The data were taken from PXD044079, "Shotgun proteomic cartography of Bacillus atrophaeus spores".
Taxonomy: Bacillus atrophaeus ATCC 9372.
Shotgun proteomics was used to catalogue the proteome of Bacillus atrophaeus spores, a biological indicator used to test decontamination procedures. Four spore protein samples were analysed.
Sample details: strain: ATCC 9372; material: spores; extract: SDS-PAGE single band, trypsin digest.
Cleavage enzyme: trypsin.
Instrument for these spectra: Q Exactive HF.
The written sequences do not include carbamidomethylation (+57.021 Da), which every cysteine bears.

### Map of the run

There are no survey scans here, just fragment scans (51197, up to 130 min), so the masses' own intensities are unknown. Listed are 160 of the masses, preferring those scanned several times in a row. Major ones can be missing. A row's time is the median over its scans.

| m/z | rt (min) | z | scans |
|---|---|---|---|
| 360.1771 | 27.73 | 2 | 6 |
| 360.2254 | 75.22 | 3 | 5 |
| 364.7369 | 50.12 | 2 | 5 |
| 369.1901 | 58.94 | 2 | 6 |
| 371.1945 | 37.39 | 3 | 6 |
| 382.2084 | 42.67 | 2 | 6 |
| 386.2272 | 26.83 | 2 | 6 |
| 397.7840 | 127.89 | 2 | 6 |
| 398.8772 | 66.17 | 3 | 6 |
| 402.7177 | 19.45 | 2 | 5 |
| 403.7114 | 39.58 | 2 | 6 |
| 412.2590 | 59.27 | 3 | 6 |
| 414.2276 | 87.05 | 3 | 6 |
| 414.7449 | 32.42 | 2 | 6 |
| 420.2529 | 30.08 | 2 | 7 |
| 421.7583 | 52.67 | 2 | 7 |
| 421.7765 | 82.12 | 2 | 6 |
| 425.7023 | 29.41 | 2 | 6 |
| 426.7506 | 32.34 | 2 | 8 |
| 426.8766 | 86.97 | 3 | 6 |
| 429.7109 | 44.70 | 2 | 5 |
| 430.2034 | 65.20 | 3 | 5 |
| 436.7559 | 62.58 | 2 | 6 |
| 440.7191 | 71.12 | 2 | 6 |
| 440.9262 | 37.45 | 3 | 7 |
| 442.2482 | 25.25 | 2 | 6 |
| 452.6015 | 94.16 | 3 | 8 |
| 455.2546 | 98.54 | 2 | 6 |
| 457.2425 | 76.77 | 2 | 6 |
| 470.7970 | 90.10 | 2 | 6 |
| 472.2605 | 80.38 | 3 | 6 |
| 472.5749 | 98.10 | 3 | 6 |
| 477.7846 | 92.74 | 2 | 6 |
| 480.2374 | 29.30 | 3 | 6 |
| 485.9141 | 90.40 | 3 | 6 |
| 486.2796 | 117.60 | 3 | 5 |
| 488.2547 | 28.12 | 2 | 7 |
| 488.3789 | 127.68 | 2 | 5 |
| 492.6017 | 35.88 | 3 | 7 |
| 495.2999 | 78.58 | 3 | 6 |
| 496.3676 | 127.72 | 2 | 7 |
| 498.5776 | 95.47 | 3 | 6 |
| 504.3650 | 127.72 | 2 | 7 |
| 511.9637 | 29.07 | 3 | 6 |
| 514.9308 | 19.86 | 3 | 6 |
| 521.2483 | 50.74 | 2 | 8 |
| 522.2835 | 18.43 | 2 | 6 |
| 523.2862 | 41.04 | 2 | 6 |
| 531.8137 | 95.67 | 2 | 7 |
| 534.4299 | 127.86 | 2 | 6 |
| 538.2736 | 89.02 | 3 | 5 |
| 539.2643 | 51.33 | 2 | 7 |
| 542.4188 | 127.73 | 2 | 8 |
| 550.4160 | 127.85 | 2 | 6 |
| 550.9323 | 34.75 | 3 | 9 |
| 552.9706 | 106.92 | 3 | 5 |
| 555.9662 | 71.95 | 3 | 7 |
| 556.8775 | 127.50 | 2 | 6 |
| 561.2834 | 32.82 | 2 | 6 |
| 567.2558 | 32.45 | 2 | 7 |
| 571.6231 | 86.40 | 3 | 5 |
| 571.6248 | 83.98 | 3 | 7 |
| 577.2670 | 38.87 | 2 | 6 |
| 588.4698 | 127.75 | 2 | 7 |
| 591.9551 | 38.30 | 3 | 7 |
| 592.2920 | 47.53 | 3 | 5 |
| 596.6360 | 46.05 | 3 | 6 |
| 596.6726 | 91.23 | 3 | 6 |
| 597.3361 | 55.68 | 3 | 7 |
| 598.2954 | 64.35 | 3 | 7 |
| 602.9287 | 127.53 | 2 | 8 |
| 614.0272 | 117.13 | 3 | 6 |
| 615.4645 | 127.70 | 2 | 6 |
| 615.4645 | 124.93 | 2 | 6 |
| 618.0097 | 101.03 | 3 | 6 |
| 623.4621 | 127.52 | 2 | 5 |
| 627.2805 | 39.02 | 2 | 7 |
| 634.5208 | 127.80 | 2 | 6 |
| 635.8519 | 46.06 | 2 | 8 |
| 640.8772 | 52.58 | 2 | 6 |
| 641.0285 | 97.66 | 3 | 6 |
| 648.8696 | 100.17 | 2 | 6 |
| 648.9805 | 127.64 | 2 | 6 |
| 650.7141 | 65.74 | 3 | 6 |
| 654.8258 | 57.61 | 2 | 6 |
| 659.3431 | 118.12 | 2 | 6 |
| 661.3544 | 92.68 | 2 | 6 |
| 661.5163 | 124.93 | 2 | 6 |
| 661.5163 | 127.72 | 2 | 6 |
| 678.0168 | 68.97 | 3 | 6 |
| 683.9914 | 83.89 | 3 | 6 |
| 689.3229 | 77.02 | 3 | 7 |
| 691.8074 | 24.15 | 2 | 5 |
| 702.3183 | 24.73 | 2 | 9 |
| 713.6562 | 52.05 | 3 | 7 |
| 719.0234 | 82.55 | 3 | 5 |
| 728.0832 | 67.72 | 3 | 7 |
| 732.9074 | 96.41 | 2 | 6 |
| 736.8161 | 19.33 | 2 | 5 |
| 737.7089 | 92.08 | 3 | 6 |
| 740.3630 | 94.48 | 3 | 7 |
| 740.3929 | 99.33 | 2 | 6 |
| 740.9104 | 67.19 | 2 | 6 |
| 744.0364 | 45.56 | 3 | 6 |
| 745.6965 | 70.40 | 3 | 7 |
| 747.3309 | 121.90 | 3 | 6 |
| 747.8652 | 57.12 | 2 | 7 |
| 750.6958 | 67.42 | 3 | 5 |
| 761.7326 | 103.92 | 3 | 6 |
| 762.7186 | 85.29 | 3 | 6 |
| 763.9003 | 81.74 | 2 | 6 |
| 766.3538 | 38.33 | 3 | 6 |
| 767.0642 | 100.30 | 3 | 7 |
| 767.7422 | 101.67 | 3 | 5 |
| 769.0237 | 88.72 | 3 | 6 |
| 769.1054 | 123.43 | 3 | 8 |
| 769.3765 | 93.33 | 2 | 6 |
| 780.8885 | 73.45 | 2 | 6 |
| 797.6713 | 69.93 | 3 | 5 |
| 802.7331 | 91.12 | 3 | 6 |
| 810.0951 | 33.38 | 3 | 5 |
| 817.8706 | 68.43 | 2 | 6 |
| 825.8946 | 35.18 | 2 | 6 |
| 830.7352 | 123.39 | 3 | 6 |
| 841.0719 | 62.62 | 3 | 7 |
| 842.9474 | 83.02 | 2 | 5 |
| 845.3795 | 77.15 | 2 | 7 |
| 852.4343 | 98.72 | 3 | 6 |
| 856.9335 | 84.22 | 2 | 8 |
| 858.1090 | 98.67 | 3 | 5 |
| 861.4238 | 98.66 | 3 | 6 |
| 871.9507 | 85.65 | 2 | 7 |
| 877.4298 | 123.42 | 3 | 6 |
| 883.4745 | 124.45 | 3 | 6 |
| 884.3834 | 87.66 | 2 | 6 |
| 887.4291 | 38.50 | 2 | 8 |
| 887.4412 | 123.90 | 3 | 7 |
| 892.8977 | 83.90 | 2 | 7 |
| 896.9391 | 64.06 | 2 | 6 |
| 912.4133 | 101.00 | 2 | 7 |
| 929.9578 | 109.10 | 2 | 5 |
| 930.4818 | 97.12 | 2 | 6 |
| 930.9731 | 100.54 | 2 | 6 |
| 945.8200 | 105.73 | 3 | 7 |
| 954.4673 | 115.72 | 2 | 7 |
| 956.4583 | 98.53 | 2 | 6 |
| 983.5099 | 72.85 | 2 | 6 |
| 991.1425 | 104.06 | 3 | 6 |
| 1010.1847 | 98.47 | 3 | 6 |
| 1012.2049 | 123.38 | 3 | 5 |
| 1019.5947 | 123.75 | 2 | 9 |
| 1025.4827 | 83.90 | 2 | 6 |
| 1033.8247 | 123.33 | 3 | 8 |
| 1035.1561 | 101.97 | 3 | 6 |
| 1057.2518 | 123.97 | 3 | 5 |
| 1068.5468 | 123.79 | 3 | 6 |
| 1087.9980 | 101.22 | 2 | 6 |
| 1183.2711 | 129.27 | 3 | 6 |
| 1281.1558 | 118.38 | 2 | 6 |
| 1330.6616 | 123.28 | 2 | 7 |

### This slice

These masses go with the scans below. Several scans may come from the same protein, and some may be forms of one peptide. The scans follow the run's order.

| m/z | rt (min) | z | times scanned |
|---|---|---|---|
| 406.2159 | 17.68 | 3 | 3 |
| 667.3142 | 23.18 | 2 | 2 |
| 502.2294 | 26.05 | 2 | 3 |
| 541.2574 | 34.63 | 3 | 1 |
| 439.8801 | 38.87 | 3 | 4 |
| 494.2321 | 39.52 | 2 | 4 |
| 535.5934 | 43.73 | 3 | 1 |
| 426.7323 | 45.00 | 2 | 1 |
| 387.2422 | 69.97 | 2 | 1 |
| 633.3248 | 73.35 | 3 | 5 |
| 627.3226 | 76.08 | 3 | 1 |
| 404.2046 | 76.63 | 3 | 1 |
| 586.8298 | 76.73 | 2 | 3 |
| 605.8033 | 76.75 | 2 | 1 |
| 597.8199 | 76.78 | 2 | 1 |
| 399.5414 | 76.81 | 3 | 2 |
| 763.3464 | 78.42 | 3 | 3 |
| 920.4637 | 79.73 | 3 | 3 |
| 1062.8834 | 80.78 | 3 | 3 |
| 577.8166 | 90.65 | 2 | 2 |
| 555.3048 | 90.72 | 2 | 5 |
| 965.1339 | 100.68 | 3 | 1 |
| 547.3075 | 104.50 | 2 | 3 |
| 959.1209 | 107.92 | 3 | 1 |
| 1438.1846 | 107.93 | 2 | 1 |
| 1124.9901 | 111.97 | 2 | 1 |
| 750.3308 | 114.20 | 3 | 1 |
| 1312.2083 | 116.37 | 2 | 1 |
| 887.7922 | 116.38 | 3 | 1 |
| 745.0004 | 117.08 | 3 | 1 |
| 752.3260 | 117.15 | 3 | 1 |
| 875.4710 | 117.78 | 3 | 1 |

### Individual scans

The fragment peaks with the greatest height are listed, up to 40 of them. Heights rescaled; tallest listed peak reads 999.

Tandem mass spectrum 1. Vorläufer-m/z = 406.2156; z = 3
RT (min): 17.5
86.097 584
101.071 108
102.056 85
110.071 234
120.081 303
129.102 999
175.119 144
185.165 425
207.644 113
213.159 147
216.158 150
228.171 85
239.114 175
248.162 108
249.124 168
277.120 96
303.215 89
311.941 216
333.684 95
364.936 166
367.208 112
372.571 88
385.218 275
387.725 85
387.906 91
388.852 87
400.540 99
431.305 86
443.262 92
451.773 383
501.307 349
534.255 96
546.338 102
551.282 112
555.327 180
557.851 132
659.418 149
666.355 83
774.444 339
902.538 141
Peak identities: y1-H2O (129.102) | imm L/I (86.097) | imm F (120.081) | y3 (385.218) | imm H (110.071) | y5 (555.327) | y3-H2O (367.208) | y2 (248.162) | imm Q (101.071) | prec-NH3+++ (400.540) | b4 (534.255) | y6-NH3++ (333.684) | imm E (102.056) | y6-NH3 (666.355)
Putative peptide: KFEEQGIHTK
Confidence in the match: 0.90
Source protein: Manganese (Mn) catalase (BATR1942_04810, A0ABM5LVJ7)

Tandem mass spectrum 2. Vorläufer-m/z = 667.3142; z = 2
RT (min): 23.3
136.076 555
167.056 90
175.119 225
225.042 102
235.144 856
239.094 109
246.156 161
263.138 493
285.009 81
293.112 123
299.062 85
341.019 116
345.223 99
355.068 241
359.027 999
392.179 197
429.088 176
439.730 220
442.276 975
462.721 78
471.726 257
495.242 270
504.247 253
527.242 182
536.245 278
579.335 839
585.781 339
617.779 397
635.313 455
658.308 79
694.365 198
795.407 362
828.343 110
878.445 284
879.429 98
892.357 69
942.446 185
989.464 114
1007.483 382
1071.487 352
Peak identities: y4 (442.276) | a2 (235.144) | y5 (579.335) | imm Y (136.076) | b2 (263.138) | prec-CH4SO++ (635.313) | y10++ (617.779) | y9-CH4SO (1007.483) | y7 (795.407) | y9 (1071.487) | y10-CH4SO++ (585.781) | y8-CH4SO (878.445) | y9++ (536.245) | y8++ (471.726) | y9-CH4SO++ (504.247) | y1 (175.119) | y8-CH4SO++ (439.730) | y6 (694.365) | b3 (392.179) | y8 (942.446) | y9-H2O++ (527.242) | y2 (246.156) | YE internal (293.112) | y3 (345.223) | prec-H2O++ (658.308) | y8-H2O++ (462.721) | b7 (892.357)
Putative peptide: VYEM(ox)TDHPVAR
Confidence in the match: 0.99
Source protein: Manganese (Mn) catalase (BATR1942_04810, A0ABM5LVJ7)

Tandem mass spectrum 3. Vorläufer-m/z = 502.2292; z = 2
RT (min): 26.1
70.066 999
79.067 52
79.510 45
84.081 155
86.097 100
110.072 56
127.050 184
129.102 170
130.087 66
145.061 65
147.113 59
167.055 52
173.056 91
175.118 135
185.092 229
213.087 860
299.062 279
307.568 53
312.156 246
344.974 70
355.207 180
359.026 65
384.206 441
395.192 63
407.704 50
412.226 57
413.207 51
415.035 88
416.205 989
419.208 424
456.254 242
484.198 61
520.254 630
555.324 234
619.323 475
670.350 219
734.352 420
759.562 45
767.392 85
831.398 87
Peak identities: imm P (70.066) | y7++ (416.205) | DP internal (213.087) | y4 (520.254) | y5 (619.323) | y7-CH4SO++ (384.206) | y3 (419.208) | y6 (734.352) | PDV internal (312.156) | y4-CH4SO (456.254) | y5-CH4SO (555.324) | DP-CO internal (185.092) | y6-CH4SO (670.350) | y3-CH4SO (355.207) | y1 (175.118) | b2 (173.056) | y7 (831.398) | a2 (145.061) | b5 (484.198)
Putative peptide: GDPDVTPM(ox)R
Confidence in the match: 0.99
Source protein: Manganese (Mn) catalase (BATR1942_04810, A0ABM5LVJ7)

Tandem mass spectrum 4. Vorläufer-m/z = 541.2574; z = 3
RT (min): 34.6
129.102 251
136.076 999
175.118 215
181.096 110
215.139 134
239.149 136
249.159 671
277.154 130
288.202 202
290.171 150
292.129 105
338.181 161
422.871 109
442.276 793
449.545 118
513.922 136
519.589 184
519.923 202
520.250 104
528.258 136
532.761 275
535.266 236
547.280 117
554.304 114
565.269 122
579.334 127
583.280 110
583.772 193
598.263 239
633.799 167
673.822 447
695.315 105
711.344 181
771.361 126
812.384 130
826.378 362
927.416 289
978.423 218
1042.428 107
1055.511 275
Peak identities: imm Y (136.076) | y4 (442.276) | b7 (927.416) | y1 (175.118) | prec-CH4SO+++ isotope (519.923) | prec-CH4SO+++ (519.589) | y5++ (290.171) | y9++ (528.258) | y5 (579.334) | b8 (1042.428) | b5 (695.315)
Putative peptide: M(ox)RVYEMTDHPVAR with an M+1 precursor
Confidence in the match: 0.95
Source protein: Manganese (Mn) catalase (BATR1942_04810, A0ABM5LVJ7)

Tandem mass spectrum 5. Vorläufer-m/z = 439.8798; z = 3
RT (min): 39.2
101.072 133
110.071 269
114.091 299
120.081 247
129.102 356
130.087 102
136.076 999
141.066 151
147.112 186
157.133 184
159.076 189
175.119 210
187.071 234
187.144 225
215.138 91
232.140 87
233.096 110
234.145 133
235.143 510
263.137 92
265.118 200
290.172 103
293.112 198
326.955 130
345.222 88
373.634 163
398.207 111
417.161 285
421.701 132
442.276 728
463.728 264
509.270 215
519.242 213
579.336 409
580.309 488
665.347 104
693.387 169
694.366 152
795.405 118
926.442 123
Compared with scan 2, this peptide measures about 16.00 Da lighter. The peaks in common include scan 2's b2, y1, y3, y4, y5, y6 and y7. Moved by the same mass, divided by the ion's charge: that scan's y8 to 926.442, y8++ to 463.728.
Peak identities: imm Y (136.076) | y4 (442.276) | a2 (235.143) | y5 (579.336) | imm H (110.071) | y8++ (463.728) | y9-H2O++ (519.242) | y1 (175.119) | YE-CO internal (265.118) | YE internal (293.112) | y6 (694.366) | y8 (926.442) | y7 (795.405) | y7++ (398.207) | MT internal (233.096) | y5++ (290.172) | b2 (263.137) | y3 (345.222)
Putative peptide: VYEMTDHPVAR
Confidence in the match: 0.99
Source protein: Manganese (Mn) catalase (BATR1942_04810, A0ABM5LVJ7)

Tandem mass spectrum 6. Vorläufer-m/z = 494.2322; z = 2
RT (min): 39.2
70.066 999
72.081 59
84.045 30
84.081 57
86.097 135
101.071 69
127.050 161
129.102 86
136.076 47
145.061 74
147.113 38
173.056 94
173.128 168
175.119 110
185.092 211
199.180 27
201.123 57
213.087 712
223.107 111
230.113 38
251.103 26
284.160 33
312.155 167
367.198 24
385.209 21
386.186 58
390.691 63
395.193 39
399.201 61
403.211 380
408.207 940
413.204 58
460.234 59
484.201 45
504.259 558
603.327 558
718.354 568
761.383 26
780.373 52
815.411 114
Relative to scan 3, the neutral mass is about 15.99 Da lighter. The peaks in common include that scan's b2, b5 and y1. Moved by the same mass: that scan's y3 to 403.211, y4 to 504.259, y5 to 603.327, y6 to 718.354, y7 to 815.411.
Peak identities: imm P (70.066) | y7++ (408.207) | DP internal (213.087) | y6 (718.354) | y4 (504.259) | y5 (603.327) | y3 (403.211) | DP-CO internal (185.092) | VT-CO internal (173.128) | PDV internal (312.155) | y7 (815.411) | y1 (175.119) | b2 (173.056) | a2 (145.061) | y7-H2O++ (399.201) | imm V (72.081) | y3-NH3 (386.186) | PDVT internal (413.204) | VT internal (201.123) | b5 (484.201)
Putative peptide: GDPDVTPMR
Confidence in the match: 0.99
Source protein: Manganese (Mn) catalase (BATR1942_04810, A0ABM5LVJ7)

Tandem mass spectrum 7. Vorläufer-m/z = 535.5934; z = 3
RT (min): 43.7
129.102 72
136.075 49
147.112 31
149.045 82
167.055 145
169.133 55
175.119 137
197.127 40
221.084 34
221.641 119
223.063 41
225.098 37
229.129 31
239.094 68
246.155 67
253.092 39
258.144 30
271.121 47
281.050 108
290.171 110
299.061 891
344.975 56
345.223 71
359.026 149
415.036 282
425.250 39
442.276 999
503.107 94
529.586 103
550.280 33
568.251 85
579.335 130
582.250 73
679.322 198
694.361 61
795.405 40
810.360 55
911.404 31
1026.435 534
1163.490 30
Compared with scan 5, this peptide measures about 287.14 Da heavier. The peaks in common include scan 5's y1, y3, y4, y5, y5++, y6 and y7. Moved by the same mass: that scan's b2 to 550.280 (b4 here).
Peak identities: y4 (442.276) | b8 (1026.435) | b5 (679.322) | y1 (175.119) | y5 (579.335) | y4++ (221.641) | y5++ (290.171) | prec-H2O+++ (529.586) | b9++ (582.250) | y3 (345.223) | y2 (246.155) | y6 (694.361) | b6 (810.360) | PV-CO internal (169.133) | imm Y (136.075) | b2-NH3 (271.121) | y7 (795.405) | PV internal (197.127) | y4-NH3 (425.250) | DH internal (253.092) | DH-CO internal (225.098) | b4 (550.280) | y2-NH3 (229.129) | b7 (911.404) | b9 (1163.490)
Putative peptide: MRVYEMTDHPVAR
Confidence in the match: 0.99
Source protein: Manganese (Mn) catalase (BATR1942_04810, A0ABM5LVJ7)

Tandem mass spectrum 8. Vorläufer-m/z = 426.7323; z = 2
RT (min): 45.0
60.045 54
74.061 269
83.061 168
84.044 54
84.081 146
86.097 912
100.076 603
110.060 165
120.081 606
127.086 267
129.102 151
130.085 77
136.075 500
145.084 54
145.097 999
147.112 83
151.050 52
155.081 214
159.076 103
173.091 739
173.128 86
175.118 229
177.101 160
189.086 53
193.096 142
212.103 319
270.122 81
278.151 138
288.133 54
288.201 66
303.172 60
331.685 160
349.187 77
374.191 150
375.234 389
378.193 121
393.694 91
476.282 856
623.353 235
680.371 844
Peak identities: a2 (145.097) | imm L/I (86.097) | y4 (476.282) | y6 (680.371) | b2 (173.091) | imm F (120.081) | y3 (375.234) | b3-H2O (212.103) | imm T (74.061) | y5 (623.353) | y1 (175.118) | b2-H2O (155.081) | y6-H2O++ (331.685) | TG internal (159.076) | y2 (288.201) | y5-H2O++ (303.172) | imm S (60.045) | TS internal (189.086)
Putative peptide: ATGFTSIR
Confidence in the match: 0.99
Source protein: YfkM (BATR1942_01500, A0ABM5LTU7)

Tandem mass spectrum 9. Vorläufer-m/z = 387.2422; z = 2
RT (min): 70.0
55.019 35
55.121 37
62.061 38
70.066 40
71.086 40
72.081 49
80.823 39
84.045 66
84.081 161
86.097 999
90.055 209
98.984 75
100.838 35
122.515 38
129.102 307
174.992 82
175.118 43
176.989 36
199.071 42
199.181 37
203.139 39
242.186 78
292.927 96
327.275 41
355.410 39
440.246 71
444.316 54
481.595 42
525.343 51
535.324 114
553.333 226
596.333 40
Peak identities: imm L/I (86.097) | b5-H2O (553.333) | y1 (90.055) | imm K-NH3 (84.081) | LK internal (242.186) | b4-H2O (440.246) | imm E-H2O (84.045) | y4 (444.316) | b2-H2O (199.071) | y2 (203.139)
Putative peptide: ESLKLLA
Confidence in the match: 0.55
Source protein: YfkM (BATR1942_01500, A0ABM5LTU7), if the peptide is right

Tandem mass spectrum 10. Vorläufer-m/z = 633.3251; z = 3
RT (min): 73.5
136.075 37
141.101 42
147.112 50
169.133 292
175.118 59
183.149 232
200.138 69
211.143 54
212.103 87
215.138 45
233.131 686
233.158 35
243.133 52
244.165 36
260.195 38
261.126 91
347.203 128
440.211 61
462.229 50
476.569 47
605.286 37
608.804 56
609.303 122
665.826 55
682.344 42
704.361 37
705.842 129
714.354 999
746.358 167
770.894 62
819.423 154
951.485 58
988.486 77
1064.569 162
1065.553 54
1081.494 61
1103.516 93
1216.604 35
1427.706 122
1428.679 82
Peak identities: y12++ (714.354) | a2 (233.131) | LP-CO internal (183.149) | y6 (746.358) | y14++ (819.423) | y12-NH3++ (705.842) | y3 (347.203) | y12 (1427.706) | y5 (609.303) | y9 (1103.516) | b2 (261.126) | PN internal (212.103) | y8 (988.486) | y13++ (770.894) | PNLD internal (440.211) | y1 (175.118) | y10++ (608.804) | y11++ (665.826) | LP internal (211.143) | y4 (462.229) | y10 (1216.604)
Putative peptide: M(ox)LPIPNLDNKHFDTAR
Confidence in the match: 0.99
Source protein: Manganese (Mn) catalase (BATR1942_04810, A0ABM5LVJ7)

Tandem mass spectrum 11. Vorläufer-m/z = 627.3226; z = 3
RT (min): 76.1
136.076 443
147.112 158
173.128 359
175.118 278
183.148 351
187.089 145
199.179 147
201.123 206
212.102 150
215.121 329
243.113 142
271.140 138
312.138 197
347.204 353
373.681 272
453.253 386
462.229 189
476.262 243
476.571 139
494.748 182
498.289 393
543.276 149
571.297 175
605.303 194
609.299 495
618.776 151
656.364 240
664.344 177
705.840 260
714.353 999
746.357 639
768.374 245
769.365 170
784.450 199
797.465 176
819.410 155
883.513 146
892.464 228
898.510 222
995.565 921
Peak identities: none
Putative peptide: no confident match

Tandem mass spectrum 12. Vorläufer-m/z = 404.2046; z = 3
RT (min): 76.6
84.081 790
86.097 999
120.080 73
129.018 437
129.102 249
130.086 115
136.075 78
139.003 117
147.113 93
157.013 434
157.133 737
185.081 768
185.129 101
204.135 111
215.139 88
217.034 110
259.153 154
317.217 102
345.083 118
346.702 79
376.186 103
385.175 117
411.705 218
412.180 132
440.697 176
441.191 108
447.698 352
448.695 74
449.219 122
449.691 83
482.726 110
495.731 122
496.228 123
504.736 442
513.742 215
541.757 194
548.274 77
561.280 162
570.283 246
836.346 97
Peak identities: imm L/I (86.097) | imm K-NH3 (84.081) | a2 (157.133) | y10-H2O++ (504.736) | y1-H2O (129.102) | y11++ (570.283) | y10++ (513.742) | y11-H2O++ (561.280) | y9++ (449.219) | y1-NH3 (130.086) | y2 (204.135) | y3 (317.217) | b2 (185.129) | y1 (147.113)
Putative peptide: ALEVATGVDLGK plus a calcium ion in place of two protons (+37.947 Da), site not determined
Confidence in the match: 0.90
Source protein: Manganese (Mn) catalase (BATR1942_04810, A0ABM5LVJ7)

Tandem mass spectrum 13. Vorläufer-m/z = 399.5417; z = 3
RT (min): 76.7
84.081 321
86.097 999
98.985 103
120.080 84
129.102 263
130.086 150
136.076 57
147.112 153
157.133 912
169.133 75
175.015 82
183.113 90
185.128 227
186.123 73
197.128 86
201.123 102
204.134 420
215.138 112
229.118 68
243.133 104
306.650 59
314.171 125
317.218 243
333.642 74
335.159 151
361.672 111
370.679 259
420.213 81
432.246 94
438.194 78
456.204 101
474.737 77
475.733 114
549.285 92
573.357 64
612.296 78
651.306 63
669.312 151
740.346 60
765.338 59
Compared with scan 12, the neutral mass is about 13.99 Da lighter. Shared peaks include that scan's b2, y1, y2 and y3.
Peak identities: imm L/I (86.097) | a2 (157.133) | y2 (204.134) | imm K-NH3 (84.081) | y1-H2O (129.102) | y3 (317.218) | b2 (185.128) | y1 (147.112) | y1-NH3 (130.086) | b3 (314.171) | LE-CO internal (215.138) | LE internal (243.133) | EV-CO internal (201.123) | y4 (456.204) | y4-H2O (438.194) | y6 (612.296) | y2-H2O (186.123) | EV internal (229.118) | y6++ (306.650)
Putative peptide: ALEVATGVDLGK with an aluminium ion in place of three protons (+23.958 Da) (unlocalised)
Confidence in the match: 0.90
Source protein: Manganese (Mn) catalase (BATR1942_04810, A0ABM5LVJ7)

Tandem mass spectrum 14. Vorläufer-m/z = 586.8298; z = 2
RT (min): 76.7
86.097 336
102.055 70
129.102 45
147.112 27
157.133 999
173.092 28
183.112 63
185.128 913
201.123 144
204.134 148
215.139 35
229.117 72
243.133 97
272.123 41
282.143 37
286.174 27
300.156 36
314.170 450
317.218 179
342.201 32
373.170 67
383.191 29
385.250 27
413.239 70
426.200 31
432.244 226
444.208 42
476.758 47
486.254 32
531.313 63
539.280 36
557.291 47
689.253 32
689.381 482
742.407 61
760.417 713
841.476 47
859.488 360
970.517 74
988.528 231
Against scan 13, this peptide measures about 23.96 Da lighter. Recurring here: that scan's b2, b3, y1, y2 and y3. Moved by the same mass: that scan's y4 to 432.244.
Peak identities: a2 (157.133) | b2 (185.128) | y8 (760.417) | y7 (689.381) | b3 (314.170) | y9 (859.488) | imm L/I (86.097) | y10 (988.528) | y4 (432.244) | y3 (317.218) | y2 (204.134) | EV-CO internal (201.123) | LE internal (243.133) | y10-H2O (970.517) | EV internal (229.117) | b4 (413.239) | imm E (102.055) | TGVD internal (373.170) | y5 (531.313) | y8-H2O (742.407) | y9-H2O (841.476) | y1-H2O (129.102) | GVD internal (272.123) | EVA-H2O internal (282.143) | EVA internal (300.156) | LE-CO internal (215.139) | LEV internal (342.201) | y10-NH3++ (486.254) | AT internal (173.092) | a3 (286.174) | y1 (147.112)
Putative peptide: ALEVATGVDLGK
Confidence in the match: 0.99
Source protein: Manganese (Mn) catalase (BATR1942_04810, A0ABM5LVJ7)

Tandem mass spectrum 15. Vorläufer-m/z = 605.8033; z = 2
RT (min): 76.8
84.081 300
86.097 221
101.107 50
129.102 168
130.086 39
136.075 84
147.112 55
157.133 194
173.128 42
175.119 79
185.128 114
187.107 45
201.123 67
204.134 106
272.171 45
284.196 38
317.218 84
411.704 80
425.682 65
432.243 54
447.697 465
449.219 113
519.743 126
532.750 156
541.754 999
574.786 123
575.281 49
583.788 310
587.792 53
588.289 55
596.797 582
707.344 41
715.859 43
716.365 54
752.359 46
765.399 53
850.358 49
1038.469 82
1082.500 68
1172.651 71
Peak identities: prec-H2O++ (596.797) | imm K-NH3 (84.081) | imm L/I (86.097) | a2 (157.133) | y1-H2O (129.102) | b2 (185.128) | y2 (204.134) | y3 (317.218) | y1 (147.112) | y4 (432.243) | imm K (101.107) | y2-NH3 (187.107) | y1-NH3 (130.086)
Putative peptide: ALEVATGVDLGK with a calcium ion in place of two protons (+37.947 Da) (unlocalised)
Confidence in the match: 0.40
Source protein: Manganese (Mn) catalase (BATR1942_04810, A0ABM5LVJ7), if the peptide is right

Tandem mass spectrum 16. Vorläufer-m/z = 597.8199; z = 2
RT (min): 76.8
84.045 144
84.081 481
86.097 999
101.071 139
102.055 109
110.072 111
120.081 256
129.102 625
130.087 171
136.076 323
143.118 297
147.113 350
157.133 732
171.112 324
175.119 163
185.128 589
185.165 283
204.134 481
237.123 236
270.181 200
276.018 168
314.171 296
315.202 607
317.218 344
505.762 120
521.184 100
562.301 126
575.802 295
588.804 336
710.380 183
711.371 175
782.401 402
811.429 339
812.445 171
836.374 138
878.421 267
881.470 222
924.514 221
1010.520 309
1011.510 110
Against scan 14, this peptide measures about 21.98 Da heavier. The peaks in common include scan 14's b2, b3, y1, y2 and y3. Shifted by that mass: scan 14's y7 to 711.371, y8 to 782.401, y9 to 881.470, y10 to 1010.520.
Peak identities: imm L/I (86.097) | a2 (157.133) | y1-H2O (129.102) | b2 (185.128) | imm K-NH3 (84.081) | y2 (204.134) | y8 (782.401) | y1 (147.113) | y3 (317.218) | VA internal (171.112) | y10 (1010.520) | VA-CO internal (143.118) | b3 (314.171) | b9 (878.421) | y9 (881.470) | y7 (711.371) | y1-NH3 (130.087) | imm E-H2O (84.045) | y11++ (562.301) | y10++ (505.762) | imm E (102.055)
Putative peptide: ALEVATGVDLGK + a sodium ion in place of a proton (+21.982 Da) (site open)
Confidence in the match: 0.90
Source protein: Manganese (Mn) catalase (BATR1942_04810, A0ABM5LVJ7)

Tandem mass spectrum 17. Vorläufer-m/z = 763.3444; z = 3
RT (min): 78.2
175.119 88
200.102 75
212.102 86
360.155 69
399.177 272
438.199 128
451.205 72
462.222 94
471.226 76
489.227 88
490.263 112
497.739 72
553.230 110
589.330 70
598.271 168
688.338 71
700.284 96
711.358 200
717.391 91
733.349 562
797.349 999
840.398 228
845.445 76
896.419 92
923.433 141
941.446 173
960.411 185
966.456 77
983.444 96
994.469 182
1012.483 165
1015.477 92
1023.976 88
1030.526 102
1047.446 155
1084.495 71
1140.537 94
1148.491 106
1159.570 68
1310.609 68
Peak identities: y7 (797.349) | y7-CH4SO (733.349) | y7++ (399.177) | b7 (840.398) | b6 (711.358) | y8 (960.411) | b9-H2O (994.469) | b8 (941.446) | b5 (598.271) | b9 (1012.483) | y9 (1047.446) | b8-H2O (923.433) | y4 (438.199) | y5 (553.230) | y10 (1148.491) | y9-CH4SO (983.444) | b10 (1140.537) | b8-H2O++ (462.222) | y8-CH4SO (896.419) | y5-CH4SO (489.227) | b8++ (471.226) | AQ internal (200.102) | b4 (451.205) | b9-H2O++ (497.739) | y10-CH4SO (1084.495) | PFD internal (360.155) | b12-H2O (1310.609)
Putative peptide: NAQHFIETAQTSYPFDSM(ox)GK
Confidence in the match: 0.99
Source protein: Manganese (Mn) catalase (BATR1942_04810, A0ABM5LVJ7)
Further peaks fit a co-eluting peptide: MKEPTLDEAIEGQQQVTVDR, 3+, precursor 763.05. Ions: y1 (175.119) | y4 (490.263) | y5 (589.330) | y6 (717.391) | y7 (845.445) | b9 (1015.477) | y9 (1030.526) | y10 (1159.570)

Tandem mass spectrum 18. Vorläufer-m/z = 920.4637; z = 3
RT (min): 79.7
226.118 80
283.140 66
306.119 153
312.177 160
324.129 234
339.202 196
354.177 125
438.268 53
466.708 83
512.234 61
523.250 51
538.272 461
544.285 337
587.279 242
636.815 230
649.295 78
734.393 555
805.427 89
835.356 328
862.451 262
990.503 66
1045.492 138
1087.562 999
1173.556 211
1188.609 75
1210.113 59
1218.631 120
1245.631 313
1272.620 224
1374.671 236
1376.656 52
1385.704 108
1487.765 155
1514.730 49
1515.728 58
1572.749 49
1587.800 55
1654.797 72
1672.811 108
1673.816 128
Peak identities: y10 (1087.562) | y6 (734.393) | y4 (538.272) | y10++ (544.285) | b8 (835.356) | y12 (1245.631) | y8 (862.451) | b11++ (587.279) | y13 (1374.671) | b3 (324.129) | b12++ (636.815) | b12 (1272.620) | b11 (1173.556) | PLQ internal (339.202) | y2 (312.177) | y14 (1487.765) | b3-H2O (306.119) | b10 (1045.492) | b16 isotope (1673.816) | PQGA internal (354.177) | y23++ (1218.631) | b16 (1672.811) | b13 (1385.704) | y7 (805.427) | b9++ (466.708) | PQ internal (226.118) | b6 (649.295) | y11 (1188.609) | b16-H2O (1654.797) | y9 (990.503) | PQG internal (283.140) | PIDGE internal (512.234) | y23-NH3++ (1210.113) | PLQV internal (438.268) | b10++ (523.250)
Putative peptide: GEHPIDGEPLQVIEGTPQGAPVPEHR
Confidence in the match: 0.99
Source protein: Manganese (Mn) catalase (BATR1942_04810, A0ABM5LVJ7)

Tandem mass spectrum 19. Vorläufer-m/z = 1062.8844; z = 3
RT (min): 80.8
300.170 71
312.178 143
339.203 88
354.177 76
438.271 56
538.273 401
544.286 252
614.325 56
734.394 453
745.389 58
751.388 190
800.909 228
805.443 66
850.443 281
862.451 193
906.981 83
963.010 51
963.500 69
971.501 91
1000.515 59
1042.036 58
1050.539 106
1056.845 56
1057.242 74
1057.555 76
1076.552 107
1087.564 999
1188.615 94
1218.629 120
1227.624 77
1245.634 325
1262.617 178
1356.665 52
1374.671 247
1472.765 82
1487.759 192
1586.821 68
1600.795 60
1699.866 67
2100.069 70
Relative to scan 18, the neutral mass is about 427.26 Da heavier. Recurring here: scan 18's y8, y10, y10++, y11, y12, y13, y14 and y23++. Shifted by that mass, divided by the ion's charge: scan 18's b3 to 751.388 (b6 here), b6 to 1076.552 (b9 here), b8 to 1262.617 (b11 here), b10 to 1472.765 (b13 here), b11++ to 800.909 (b14++ here).
Peak identities: y10 (1087.564) | y6 (734.394) | y4 (538.273) | y12 (1245.634) | b15++ (850.443) | y10++ (544.286) | y13 (1374.671) | b14++ (800.909) | y8 (862.451) | y14 (1487.759) | b6 (751.388) | b11 (1262.617) | y2 (312.178) | y23++ (1218.629) | b9 (1076.552) | b19++ (1050.539) | y11 (1188.615) | b17++ (971.501) | PLQ internal (339.203) | b16++ (906.981) | b13 (1472.765) | y12-H2O (1227.624) | PQGA internal (354.177) | b2 (300.170) | b19 (2100.069) | y15 (1586.821) | b15 (1699.866) | b19-NH3++ (1042.036) | PLQV internal (438.271) | b5 (614.325) | y13-H2O (1356.665) | y18++ (963.010)
Putative peptide: IWKGEHPIDGEPLQVIEGTPQGAPVPEHR
Confidence in the match: 0.99
Source protein: Manganese (Mn) catalase (BATR1942_04810, A0ABM5LVJ7)

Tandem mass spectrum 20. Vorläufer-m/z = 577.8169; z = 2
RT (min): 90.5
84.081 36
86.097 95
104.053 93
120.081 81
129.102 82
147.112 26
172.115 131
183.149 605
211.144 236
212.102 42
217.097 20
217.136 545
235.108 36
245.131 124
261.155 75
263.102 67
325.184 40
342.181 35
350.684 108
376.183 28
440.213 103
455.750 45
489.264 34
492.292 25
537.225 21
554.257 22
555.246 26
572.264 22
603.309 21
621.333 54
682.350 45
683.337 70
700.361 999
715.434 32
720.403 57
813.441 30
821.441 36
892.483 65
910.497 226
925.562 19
Peak identities: y6 (700.361) | LP-CO internal (183.149) | a2 (217.136) | LP internal (211.144) | y8 (910.497) | b2 (245.131) | y6++ (350.684) | PNLD internal (440.213) | imm L/I (86.097) | imm M (104.053) | y1-H2O (129.102) | y2 (261.155) | y6-NH3 (683.337) | y8-H2O (892.483) | y8++ (455.750) | y6-H2O (682.350) | PN internal (212.102) | IPN internal (325.184) | imm K-NH3 (84.081) | b3 (342.181) | y4 (489.264) | y7 (813.441) | y3 (376.183) | y1 (147.112) | PNLDN internal (554.257) | y5 (603.309)
Putative peptide: MLPIPNLDNK
Confidence in the match: 0.99
Source protein: Manganese (Mn) catalase (BATR1942_04810, A0ABM5LVJ7)

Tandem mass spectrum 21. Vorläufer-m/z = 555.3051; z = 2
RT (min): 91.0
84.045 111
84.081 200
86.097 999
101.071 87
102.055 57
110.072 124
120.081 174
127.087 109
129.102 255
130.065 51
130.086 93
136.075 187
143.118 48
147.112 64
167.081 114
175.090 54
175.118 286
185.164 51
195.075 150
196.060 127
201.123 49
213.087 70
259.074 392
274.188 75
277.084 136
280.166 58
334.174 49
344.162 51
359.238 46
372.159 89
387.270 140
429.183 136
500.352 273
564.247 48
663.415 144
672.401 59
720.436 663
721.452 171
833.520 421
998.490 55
Peak identities: imm L/I (86.097) | y6 (720.436) | y7 (833.520) | b2-H2O (259.074) | y1 (175.118) | y4 (500.352) | imm Y (136.075) | y5 (663.415) | y3 (387.270) | b2 (277.084) | imm E-H2O (84.045) | b3-H2O (372.159) | y2 (274.188) | b2-CH4SO (213.087) | a1 (102.055) | IGY internal (334.174)
Putative peptide: EM(ox)IGYLLVR
Confidence in the match: 0.99
Source protein: Manganese (Mn) catalase (BATR1942_04810, A0ABM5LVJ7)

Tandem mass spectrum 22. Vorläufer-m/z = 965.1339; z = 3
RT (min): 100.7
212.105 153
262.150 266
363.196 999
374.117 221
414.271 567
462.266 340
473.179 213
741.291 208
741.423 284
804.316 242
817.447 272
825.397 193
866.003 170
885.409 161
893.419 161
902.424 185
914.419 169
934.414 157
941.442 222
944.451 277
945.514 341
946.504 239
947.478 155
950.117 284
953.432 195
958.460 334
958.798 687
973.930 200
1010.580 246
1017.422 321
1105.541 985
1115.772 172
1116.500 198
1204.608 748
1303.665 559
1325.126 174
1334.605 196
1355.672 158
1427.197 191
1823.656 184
Peak identities: y3 (363.196) | y9 (1105.541) | y10 (1204.608) | prec-H2O+++ isotope (958.798) | y11 (1303.665) | y8 (945.514) | y4 (462.266) | prec-H2O+++ (958.460) | b10 (1017.422) | y7 (817.447) | y2 (262.150) | b8 (804.316) | DEE internal (374.117) | b11 (1116.500) | b10-CH4SO (953.432)
Putative peptide: VDM(ox)ENAGANVVDEEVVVCQNQLVTSR with an M+2 precursor
Confidence in the match: 0.90
Source protein: YfkM (BATR1942_01500, A0ABM5LTU7)

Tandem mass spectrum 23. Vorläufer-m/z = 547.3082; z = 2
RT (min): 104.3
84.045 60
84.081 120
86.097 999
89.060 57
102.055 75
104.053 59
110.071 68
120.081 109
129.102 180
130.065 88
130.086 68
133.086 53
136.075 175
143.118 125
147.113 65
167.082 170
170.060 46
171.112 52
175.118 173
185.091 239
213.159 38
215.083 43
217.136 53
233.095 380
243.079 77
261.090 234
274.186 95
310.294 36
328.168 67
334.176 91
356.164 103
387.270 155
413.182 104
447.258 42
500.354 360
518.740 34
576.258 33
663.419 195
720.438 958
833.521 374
Compared with scan 21, the neutral mass is about 15.99 Da lighter. Recurring here: that scan's y1, y2, y3, y4, y5, y6 and y7. Moved by the same mass: that scan's b2 to 261.090.
Peak identities: imm L/I (86.097) | y6 (720.438) | a2 (233.095) | y7 (833.521) | y4 (500.354) | b2 (261.090) | y5 (663.419) | imm Y (136.075) | y1 (175.118) | y3 (387.270) | IG-CO internal (143.118) | b4-H2O (413.182) | b3-H2O (356.164) | y2 (274.186) | IGY internal (334.176) | b2-H2O (243.079) | a1 (102.055) | imm E-H2O (84.045) | imm M (104.053) | IG internal (171.112) | IGYL internal (447.258) | LV internal (213.159)
Putative peptide: EMIGYLLVR
Confidence in the match: 0.99
Source protein: Manganese (Mn) catalase (BATR1942_04810, A0ABM5LVJ7)

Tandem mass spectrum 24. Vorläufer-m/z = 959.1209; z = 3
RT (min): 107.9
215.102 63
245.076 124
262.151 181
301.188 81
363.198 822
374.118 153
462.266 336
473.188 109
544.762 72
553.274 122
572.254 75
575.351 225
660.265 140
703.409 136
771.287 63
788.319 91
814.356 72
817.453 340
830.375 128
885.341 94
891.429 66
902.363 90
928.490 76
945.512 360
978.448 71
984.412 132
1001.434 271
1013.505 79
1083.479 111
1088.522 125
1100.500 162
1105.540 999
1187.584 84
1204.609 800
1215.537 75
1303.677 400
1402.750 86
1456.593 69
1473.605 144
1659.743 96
Peak identities: y9 (1105.540) | y3 (363.198) | y10 (1204.609) | y11 (1303.677) | y8 (945.512) | y7 (817.453) | y4 (462.266) | b10 (1001.434) | y5 (575.351) | y2 (262.151) | b11 (1100.500) | DEE internal (374.118) | b14 (1473.605) | b6 (660.265) | y6 (703.409) | b10-NH3 (984.412) | y9-NH3 (1088.522) | DE internal (245.076) | y9++ (553.274) | b11-NH3 (1083.479) | VDEE internal (473.188) | b9-NH3 (885.341) | b8 (788.319) | b9 (902.363) | y12 (1402.750) | y10-NH3 (1187.584) | y8-NH3 (928.490) | b12 (1215.537) | y9-NH3++ (544.762) | b14-NH3 (1456.593) | b2 (215.102)
Putative peptide: VDMENAGANVVDEEVVVCQNQLVTSR
Confidence in the match: 0.99
Source protein: YfkM (BATR1942_01500, A0ABM5LTU7)

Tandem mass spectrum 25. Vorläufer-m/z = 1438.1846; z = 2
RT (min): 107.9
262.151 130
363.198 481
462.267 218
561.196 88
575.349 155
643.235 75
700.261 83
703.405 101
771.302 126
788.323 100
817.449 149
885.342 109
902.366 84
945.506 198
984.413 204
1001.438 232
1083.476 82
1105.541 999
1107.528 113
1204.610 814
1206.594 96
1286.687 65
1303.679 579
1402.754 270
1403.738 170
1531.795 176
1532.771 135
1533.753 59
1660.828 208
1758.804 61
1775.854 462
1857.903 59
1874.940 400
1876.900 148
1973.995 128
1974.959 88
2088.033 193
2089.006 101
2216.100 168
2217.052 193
Same neutral mass as scan 24, at another charge and at about the same time. Recurring here: that scan's y5, y6, y7, y8, y9, y10, y11 and y12.
Peak identities: y9 (1105.541) | y10 (1204.610) | y11 (1303.679) | y3 (363.198) | y15 (1775.854) | y16 (1874.940) | y12 (1402.754) | b10 (1001.438) | y4 (462.267) | y14 (1660.828) | b10-NH3 (984.413) | y8 (945.506) | y18 (2088.033) | y13 (1531.795) | y20 (2216.100) | y5 (575.349) | y7 (817.449) | y2 (262.151) | y17 (1973.995) | b8-NH3 (771.302) | b9-NH3 (885.342) | y6 (703.405) | b8 (788.323) | b9 (902.366) | b7-NH3 (700.261) | b11-NH3 (1083.476) | b6-NH3 (643.235) | y16-NH3 (1857.903)
Putative peptide: VDMENAGANVVDEEVVVCQNQLVTSR
Confidence in the match: 0.99
Source protein: YfkM (BATR1942_01500, A0ABM5LTU7)

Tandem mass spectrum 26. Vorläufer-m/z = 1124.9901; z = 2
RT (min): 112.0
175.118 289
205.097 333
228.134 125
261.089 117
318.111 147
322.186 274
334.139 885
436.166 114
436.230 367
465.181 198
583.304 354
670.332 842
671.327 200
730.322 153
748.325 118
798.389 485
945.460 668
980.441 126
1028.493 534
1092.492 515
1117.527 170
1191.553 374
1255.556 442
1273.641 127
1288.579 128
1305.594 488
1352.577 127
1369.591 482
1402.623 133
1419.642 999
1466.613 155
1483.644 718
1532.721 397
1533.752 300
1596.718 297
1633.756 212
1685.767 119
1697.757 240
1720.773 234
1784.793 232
Peak identities: y11-CH4SO (1419.642) | b3 (334.139) | y5 (670.332) | y11 (1483.644) | y7 (945.460) | y8-CH4SO (1028.493) | y8 (1092.492) | y10-CH4SO (1305.594) | y6 (798.389) | y10 (1369.591) | y9 (1255.556) | y12-CH4SO (1532.721) | y9-CH4SO (1191.553) | y3 (436.230) | y4 (583.304) | b2 (205.097) | y12 (1596.718) | y1 (175.118) | y2 (322.186) | y13 (1697.757) | y14 (1784.793) | b4 (465.181) | y11-NH3 (1466.613) | GEM internal (318.111) | y10-NH3 (1352.577) | LN internal (228.134) | b7-H2O (748.325) | EM internal (261.089)
Putative peptide: FGEMSTLNNYM(ox)FQSFNFR
Confidence in the match: 0.99
Source protein: Manganese (Mn) catalase (BATR1942_04810, A0ABM5LVJ7)

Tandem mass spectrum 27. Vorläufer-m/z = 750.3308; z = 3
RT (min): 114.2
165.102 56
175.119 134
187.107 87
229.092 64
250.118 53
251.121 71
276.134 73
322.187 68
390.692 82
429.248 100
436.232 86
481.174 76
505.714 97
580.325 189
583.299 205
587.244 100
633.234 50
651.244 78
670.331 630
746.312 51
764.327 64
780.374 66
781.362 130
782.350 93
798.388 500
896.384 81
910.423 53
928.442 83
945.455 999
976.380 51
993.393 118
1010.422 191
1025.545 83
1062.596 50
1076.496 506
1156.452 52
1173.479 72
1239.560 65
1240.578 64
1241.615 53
The same neutral mass as scan 26, at another charge, but 2 min later. A modification may sit on another residue here, which would move the fragments between the two sites. The peaks in common include scan 26's y1, y2, y3, y4, y5, y6 and y7.
Peak identities: y7 (945.455) | y5 (670.331) | y8 (1076.496) | y6 (798.388) | y4 (583.299) | b9 (1010.422) | y1 (175.119) | y6-NH3 (781.362) | b9-NH3 (993.393) | y3 (436.232) | y6-H2O++ (390.692) | b8 (896.384) | b6-H2O (651.244) | b4 (481.174) | FQ internal (276.134) | b10 (1173.479) | y2 (322.187) | y6-H2O (780.374) | y9 (1239.560) | b7-H2O (764.327) | NN internal (229.092) | b10-NH3 (1156.452)
Putative peptide: FGEM(ox)STLNNYMFQSFNFR
Confidence in the match: 0.99
Source protein: Manganese (Mn) catalase (BATR1942_04810, A0ABM5LVJ7)

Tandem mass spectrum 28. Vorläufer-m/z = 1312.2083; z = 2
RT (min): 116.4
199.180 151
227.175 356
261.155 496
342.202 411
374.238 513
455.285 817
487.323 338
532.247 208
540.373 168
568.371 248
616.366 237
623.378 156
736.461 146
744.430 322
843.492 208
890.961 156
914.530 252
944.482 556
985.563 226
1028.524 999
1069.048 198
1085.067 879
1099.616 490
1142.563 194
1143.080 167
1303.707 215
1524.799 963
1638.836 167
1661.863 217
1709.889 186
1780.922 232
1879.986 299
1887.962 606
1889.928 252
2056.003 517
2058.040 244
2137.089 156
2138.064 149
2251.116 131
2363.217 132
Peak identities: y21++ (1028.524) | y16 (1524.799) | y22++ (1085.067) | b4 (455.285) | y19 (1887.962) | y19++ (944.482) | y4 (374.238) | y3 (261.155) | b10 (1099.616) | LID internal (342.202) | b2 (227.175) | y5 (487.323) | y7 (744.430) | b19 (1879.986) | y9 (914.530) | b5 (568.371) | y6 (616.366) | b18 (1780.922) | y10 (985.563) | y17 (1661.863) | PAPEH internal (532.247) | y8 (843.492) | b21++ (1069.048) | b17 (1709.889) | a5 (540.373) | b16 (1638.836) | b21 (2137.089) | b18++ (890.961) | a2 (199.180) | b7 (736.461)
Putative peptide: LLIDLPAPEHPDANAAAAVQELLGGK
Confidence in the match: 0.99
Source protein: Manganese (Mn) catalase (BATR1942_04810, A0ABM5LVJ7)

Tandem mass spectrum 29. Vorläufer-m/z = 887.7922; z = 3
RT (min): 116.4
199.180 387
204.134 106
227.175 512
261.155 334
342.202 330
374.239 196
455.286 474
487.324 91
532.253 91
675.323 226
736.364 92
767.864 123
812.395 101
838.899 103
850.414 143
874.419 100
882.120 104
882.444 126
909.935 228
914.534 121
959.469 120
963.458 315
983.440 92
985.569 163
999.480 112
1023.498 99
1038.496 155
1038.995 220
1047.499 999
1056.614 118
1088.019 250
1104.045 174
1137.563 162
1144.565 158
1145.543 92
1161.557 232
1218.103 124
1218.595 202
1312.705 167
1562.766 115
Against scan 28, this peptide measures about 37.95 Da heavier. Recurring here: that scan's b2, b4, y3, y4, y5, y9 and y10. Moved by the same mass, divided by the ion's charge: that scan's b10 to 1137.563, b18++ to 909.935, b21++ to 1088.019, y19++ to 963.458, y21++ to 1047.499.
Peak identities: y21++ (1047.499) | b2 (227.175) | b4 (455.286) | a2 (199.180) | y3 (261.155) | LID internal (342.202) | y19++ (963.458) | b21++ (1088.019) | y23++ (1161.557) | b18++ (909.935) | b12++ (675.323) | y21-NH3++ (1038.995) | y24++ isotope (1218.595) | y4 (374.239) | y22++ (1104.045) | y14 (1312.705) | y10 (985.569) | b10 (1137.563) | b22++ (1144.565) | y21-H2O++ (1038.496) | y24++ (1218.103) | b14++ (767.864) | y9 (914.534) | b19++ (959.469) | y11 (1056.614) | y2 (204.134) | prec-NH3+++ (882.120) | b16++ (838.899) | b17++ (874.419) | b20++ (1023.498) | y5 (487.324)
Putative peptide: LLIDLPAPEHPDANAAAAVQELLGGK plus a potassium ion in place of a proton (+37.956 Da), site not determined
Confidence in the match: 0.90
Source protein: Manganese (Mn) catalase (BATR1942_04810, A0ABM5LVJ7)

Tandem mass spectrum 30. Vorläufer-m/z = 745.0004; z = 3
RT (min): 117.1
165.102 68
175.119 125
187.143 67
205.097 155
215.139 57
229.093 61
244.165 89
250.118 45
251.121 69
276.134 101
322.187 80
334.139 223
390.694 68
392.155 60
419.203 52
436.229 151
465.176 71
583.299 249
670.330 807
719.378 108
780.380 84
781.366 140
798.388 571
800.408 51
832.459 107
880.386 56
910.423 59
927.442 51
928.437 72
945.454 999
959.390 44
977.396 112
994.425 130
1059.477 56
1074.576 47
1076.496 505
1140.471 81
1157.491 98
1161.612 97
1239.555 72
Against scan 26, the neutral mass is about 15.99 Da lighter. Shared peaks include scan 26's b4, y1, y2, y3, y4, y5, y6 and y7. Shifted by that mass: scan 26's y8 to 1076.496, y9 to 1239.555.
Peak identities: y7 (945.454) | y5 (670.330) | y6 (798.388) | y8 (1076.496) | y4 (583.299) | b3 (334.139) | b2 (205.097) | y3 (436.229) | y6-NH3 (781.366) | b9 (994.425) | y1 (175.119) | b9-NH3 (977.396) | FQ internal (276.134) | b10 (1157.491) | y6-H2O (780.380) | b10-NH3 (1140.471) | y2 (322.187) | y9 (1239.555) | y7-NH3 (928.437) | b4 (465.176) | y6-H2O++ (390.694) | TL-CO internal (187.143) | NN internal (229.093) | NNY internal (392.155) | TL internal (215.139) | b8 (880.386) | y8-NH3 (1059.477) | y3-NH3 (419.203) | y7-H2O (927.442)
Putative peptide: FGEMSTLNNYMFQSFNFR
Confidence in the match: 0.99
Source protein: Manganese (Mn) catalase (BATR1942_04810, A0ABM5LVJ7)

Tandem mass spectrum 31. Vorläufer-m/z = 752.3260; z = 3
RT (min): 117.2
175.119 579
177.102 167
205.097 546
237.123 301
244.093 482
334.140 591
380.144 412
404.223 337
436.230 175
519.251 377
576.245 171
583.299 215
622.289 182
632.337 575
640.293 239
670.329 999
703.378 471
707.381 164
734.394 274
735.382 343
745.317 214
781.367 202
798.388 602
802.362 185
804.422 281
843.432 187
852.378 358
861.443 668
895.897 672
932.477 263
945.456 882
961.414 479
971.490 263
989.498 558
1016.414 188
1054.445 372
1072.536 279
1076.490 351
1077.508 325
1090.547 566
Peak identities: none
Putative peptide: unassigned

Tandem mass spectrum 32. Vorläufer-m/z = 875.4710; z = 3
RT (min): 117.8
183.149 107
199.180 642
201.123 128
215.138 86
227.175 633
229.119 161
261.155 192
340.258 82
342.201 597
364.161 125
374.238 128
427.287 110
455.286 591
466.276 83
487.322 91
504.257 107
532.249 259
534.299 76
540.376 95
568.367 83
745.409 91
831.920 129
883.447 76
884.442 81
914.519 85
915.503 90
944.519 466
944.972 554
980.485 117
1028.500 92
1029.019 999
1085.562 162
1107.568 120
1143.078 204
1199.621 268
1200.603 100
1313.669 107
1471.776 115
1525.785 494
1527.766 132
Relative to scan 28, this peptide measures about 0.99 Da heavier. The peaks in common include that scan's b2, b4, b5, y3, y4 and y5. Shifted by that mass, divided by the ion's charge: that scan's y7 to 745.409, y9 to 915.503, y16 to 1525.785, y19++ to 944.972, y21++ to 1029.019.
Peak identities: y21++ (1029.019) | a2 (199.180) | b2 (227.175) | LID internal (342.201) | b4 (455.286) | y19++ (944.972) | y16 (1525.785) | y24++ (1199.621) | PAPEH internal (532.249) | y23++ (1143.078) | y3 (261.155) | y22++ (1085.562) | ID internal (229.119) | y17++ (831.920) | y4 (374.238) | ID-CO internal (201.123) | PEH internal (364.161) | y20++ (980.485) | a5 (540.376) | y5 (487.322) | y7 (745.409) | y9 (915.503) | b5 (568.367) | b3 (340.258)
Putative peptide: LLIDLPAPEHPDANAAAAVQ(deam)ELLGGK
Confidence in the match: 0.80
Not ruled out: LLIDLPAPEHPDAN(deam)AAAAVQELLGGK (confidence 0.15)
Source protein: Manganese (Mn) catalase (BATR1942_04810, A0ABM5LVJ7)

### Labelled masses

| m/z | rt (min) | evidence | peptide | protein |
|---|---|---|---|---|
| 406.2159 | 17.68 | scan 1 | KFEEQGIHTK | Manganese (Mn) catalase (A0ABM5LVJ7) |
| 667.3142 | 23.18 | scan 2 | VYEM(ox)TDHPVAR | Manganese (Mn) catalase (A0ABM5LVJ7) |
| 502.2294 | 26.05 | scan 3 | GDPDVTPM(ox)R | Manganese (Mn) catalase (A0ABM5LVJ7) |
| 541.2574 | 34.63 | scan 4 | M(ox)RVYEMTDHPVAR with an M+1 precursor | Manganese (Mn) catalase (A0ABM5LVJ7) |
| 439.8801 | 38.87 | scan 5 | VYEMTDHPVAR | Manganese (Mn) catalase (A0ABM5LVJ7) |
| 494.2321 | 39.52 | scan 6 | GDPDVTPMR | Manganese (Mn) catalase (A0ABM5LVJ7) |
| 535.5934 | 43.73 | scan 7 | MRVYEMTDHPVAR | Manganese (Mn) catalase (A0ABM5LVJ7) |
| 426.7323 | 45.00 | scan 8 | ATGFTSIR | YfkM (A0ABM5LTU7) |
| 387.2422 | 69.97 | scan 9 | ESLKLLA (uncertain) | YfkM (A0ABM5LTU7), if the peptide is right |
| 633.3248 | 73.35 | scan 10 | M(ox)LPIPNLDNKHFDTAR | Manganese (Mn) catalase (A0ABM5LVJ7) |
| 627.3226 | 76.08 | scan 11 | no label | - |
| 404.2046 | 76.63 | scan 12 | ALEVATGVDLGK with a calcium ion in place of two protons (+37.947 Da) (unlocalised) | Manganese (Mn) catalase (A0ABM5LVJ7) |
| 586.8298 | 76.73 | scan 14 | ALEVATGVDLGK | Manganese (Mn) catalase (A0ABM5LVJ7) |
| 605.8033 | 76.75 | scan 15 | ALEVATGVDLGK + a calcium ion in place of two protons (+37.947 Da) (site open) (only a guess) | Manganese (Mn) catalase (A0ABM5LVJ7), if the peptide is right |
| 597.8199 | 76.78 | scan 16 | ALEVATGVDLGK with a sodium ion in place of a proton (+21.982 Da) (unlocalised) | Manganese (Mn) catalase (A0ABM5LVJ7) |
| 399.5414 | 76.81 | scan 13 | ALEVATGVDLGK and an aluminium ion in place of three protons (+23.958 Da), position not fixed by the fragments | Manganese (Mn) catalase (A0ABM5LVJ7) |
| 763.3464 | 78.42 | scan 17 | NAQHFIETAQTSYPFDSM(ox)GK | Manganese (Mn) catalase (A0ABM5LVJ7) |
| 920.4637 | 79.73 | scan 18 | GEHPIDGEPLQVIEGTPQGAPVPEHR | Manganese (Mn) catalase (A0ABM5LVJ7) |
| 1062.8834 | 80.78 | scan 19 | IWKGEHPIDGEPLQVIEGTPQGAPVPEHR | Manganese (Mn) catalase (A0ABM5LVJ7) |
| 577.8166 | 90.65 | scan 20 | MLPIPNLDNK | Manganese (Mn) catalase (A0ABM5LVJ7) |
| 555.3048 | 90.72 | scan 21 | EM(ox)IGYLLVR | Manganese (Mn) catalase (A0ABM5LVJ7) |
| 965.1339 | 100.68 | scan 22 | VDM(ox)ENAGANVVDEEVVVCQNQLVTSR with an M+2 precursor | YfkM (A0ABM5LTU7) |
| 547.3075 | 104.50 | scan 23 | EMIGYLLVR | Manganese (Mn) catalase (A0ABM5LVJ7) |
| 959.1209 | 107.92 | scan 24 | VDMENAGANVVDEEVVVCQNQLVTSR | YfkM (A0ABM5LTU7) |
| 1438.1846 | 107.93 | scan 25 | VDMENAGANVVDEEVVVCQNQLVTSR | YfkM (A0ABM5LTU7) |
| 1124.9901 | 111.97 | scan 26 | FGEMSTLNNYM(ox)FQSFNFR | Manganese (Mn) catalase (A0ABM5LVJ7) |
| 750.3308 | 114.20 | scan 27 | FGEM(ox)STLNNYMFQSFNFR | Manganese (Mn) catalase (A0ABM5LVJ7) |
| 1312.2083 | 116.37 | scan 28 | LLIDLPAPEHPDANAAAAVQELLGGK | Manganese (Mn) catalase (A0ABM5LVJ7) |
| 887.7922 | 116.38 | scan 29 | LLIDLPAPEHPDANAAAAVQELLGGK + a potassium ion in place of a proton (+37.956 Da) (site open) | Manganese (Mn) catalase (A0ABM5LVJ7) |
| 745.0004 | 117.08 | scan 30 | FGEMSTLNNYMFQSFNFR | Manganese (Mn) catalase (A0ABM5LVJ7) |
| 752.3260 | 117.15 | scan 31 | no label | - |
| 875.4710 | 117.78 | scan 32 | LLIDLPAPEHPDANAAAAVQ(deam)ELLGGK (site uncertain) | Manganese (Mn) catalase (A0ABM5LVJ7) |

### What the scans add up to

- Scans 1, 2, 3, 4, 5, 6, 7, 10, 12, 13, 14, 16, 17, 18, 19, 20, 21, 23, 26, 27, 28, 29, 30 and 32: 13 peptides of Manganese (Mn) catalase (BATR1942_04810, A0ABM5LVJ7). These scans cover residues 8-51, 92-100, 107-126, 158-179, 190-227 and 242-270 of its 302 residues. Scan 15 may belong here too.
- Scans 8, 22, 24 and 25: 2 peptides of YfkM (BATR1942_01500, A0ABM5LTU7). These scans cover residues 121-154 of its 171 residues. Scan 9 may belong here too.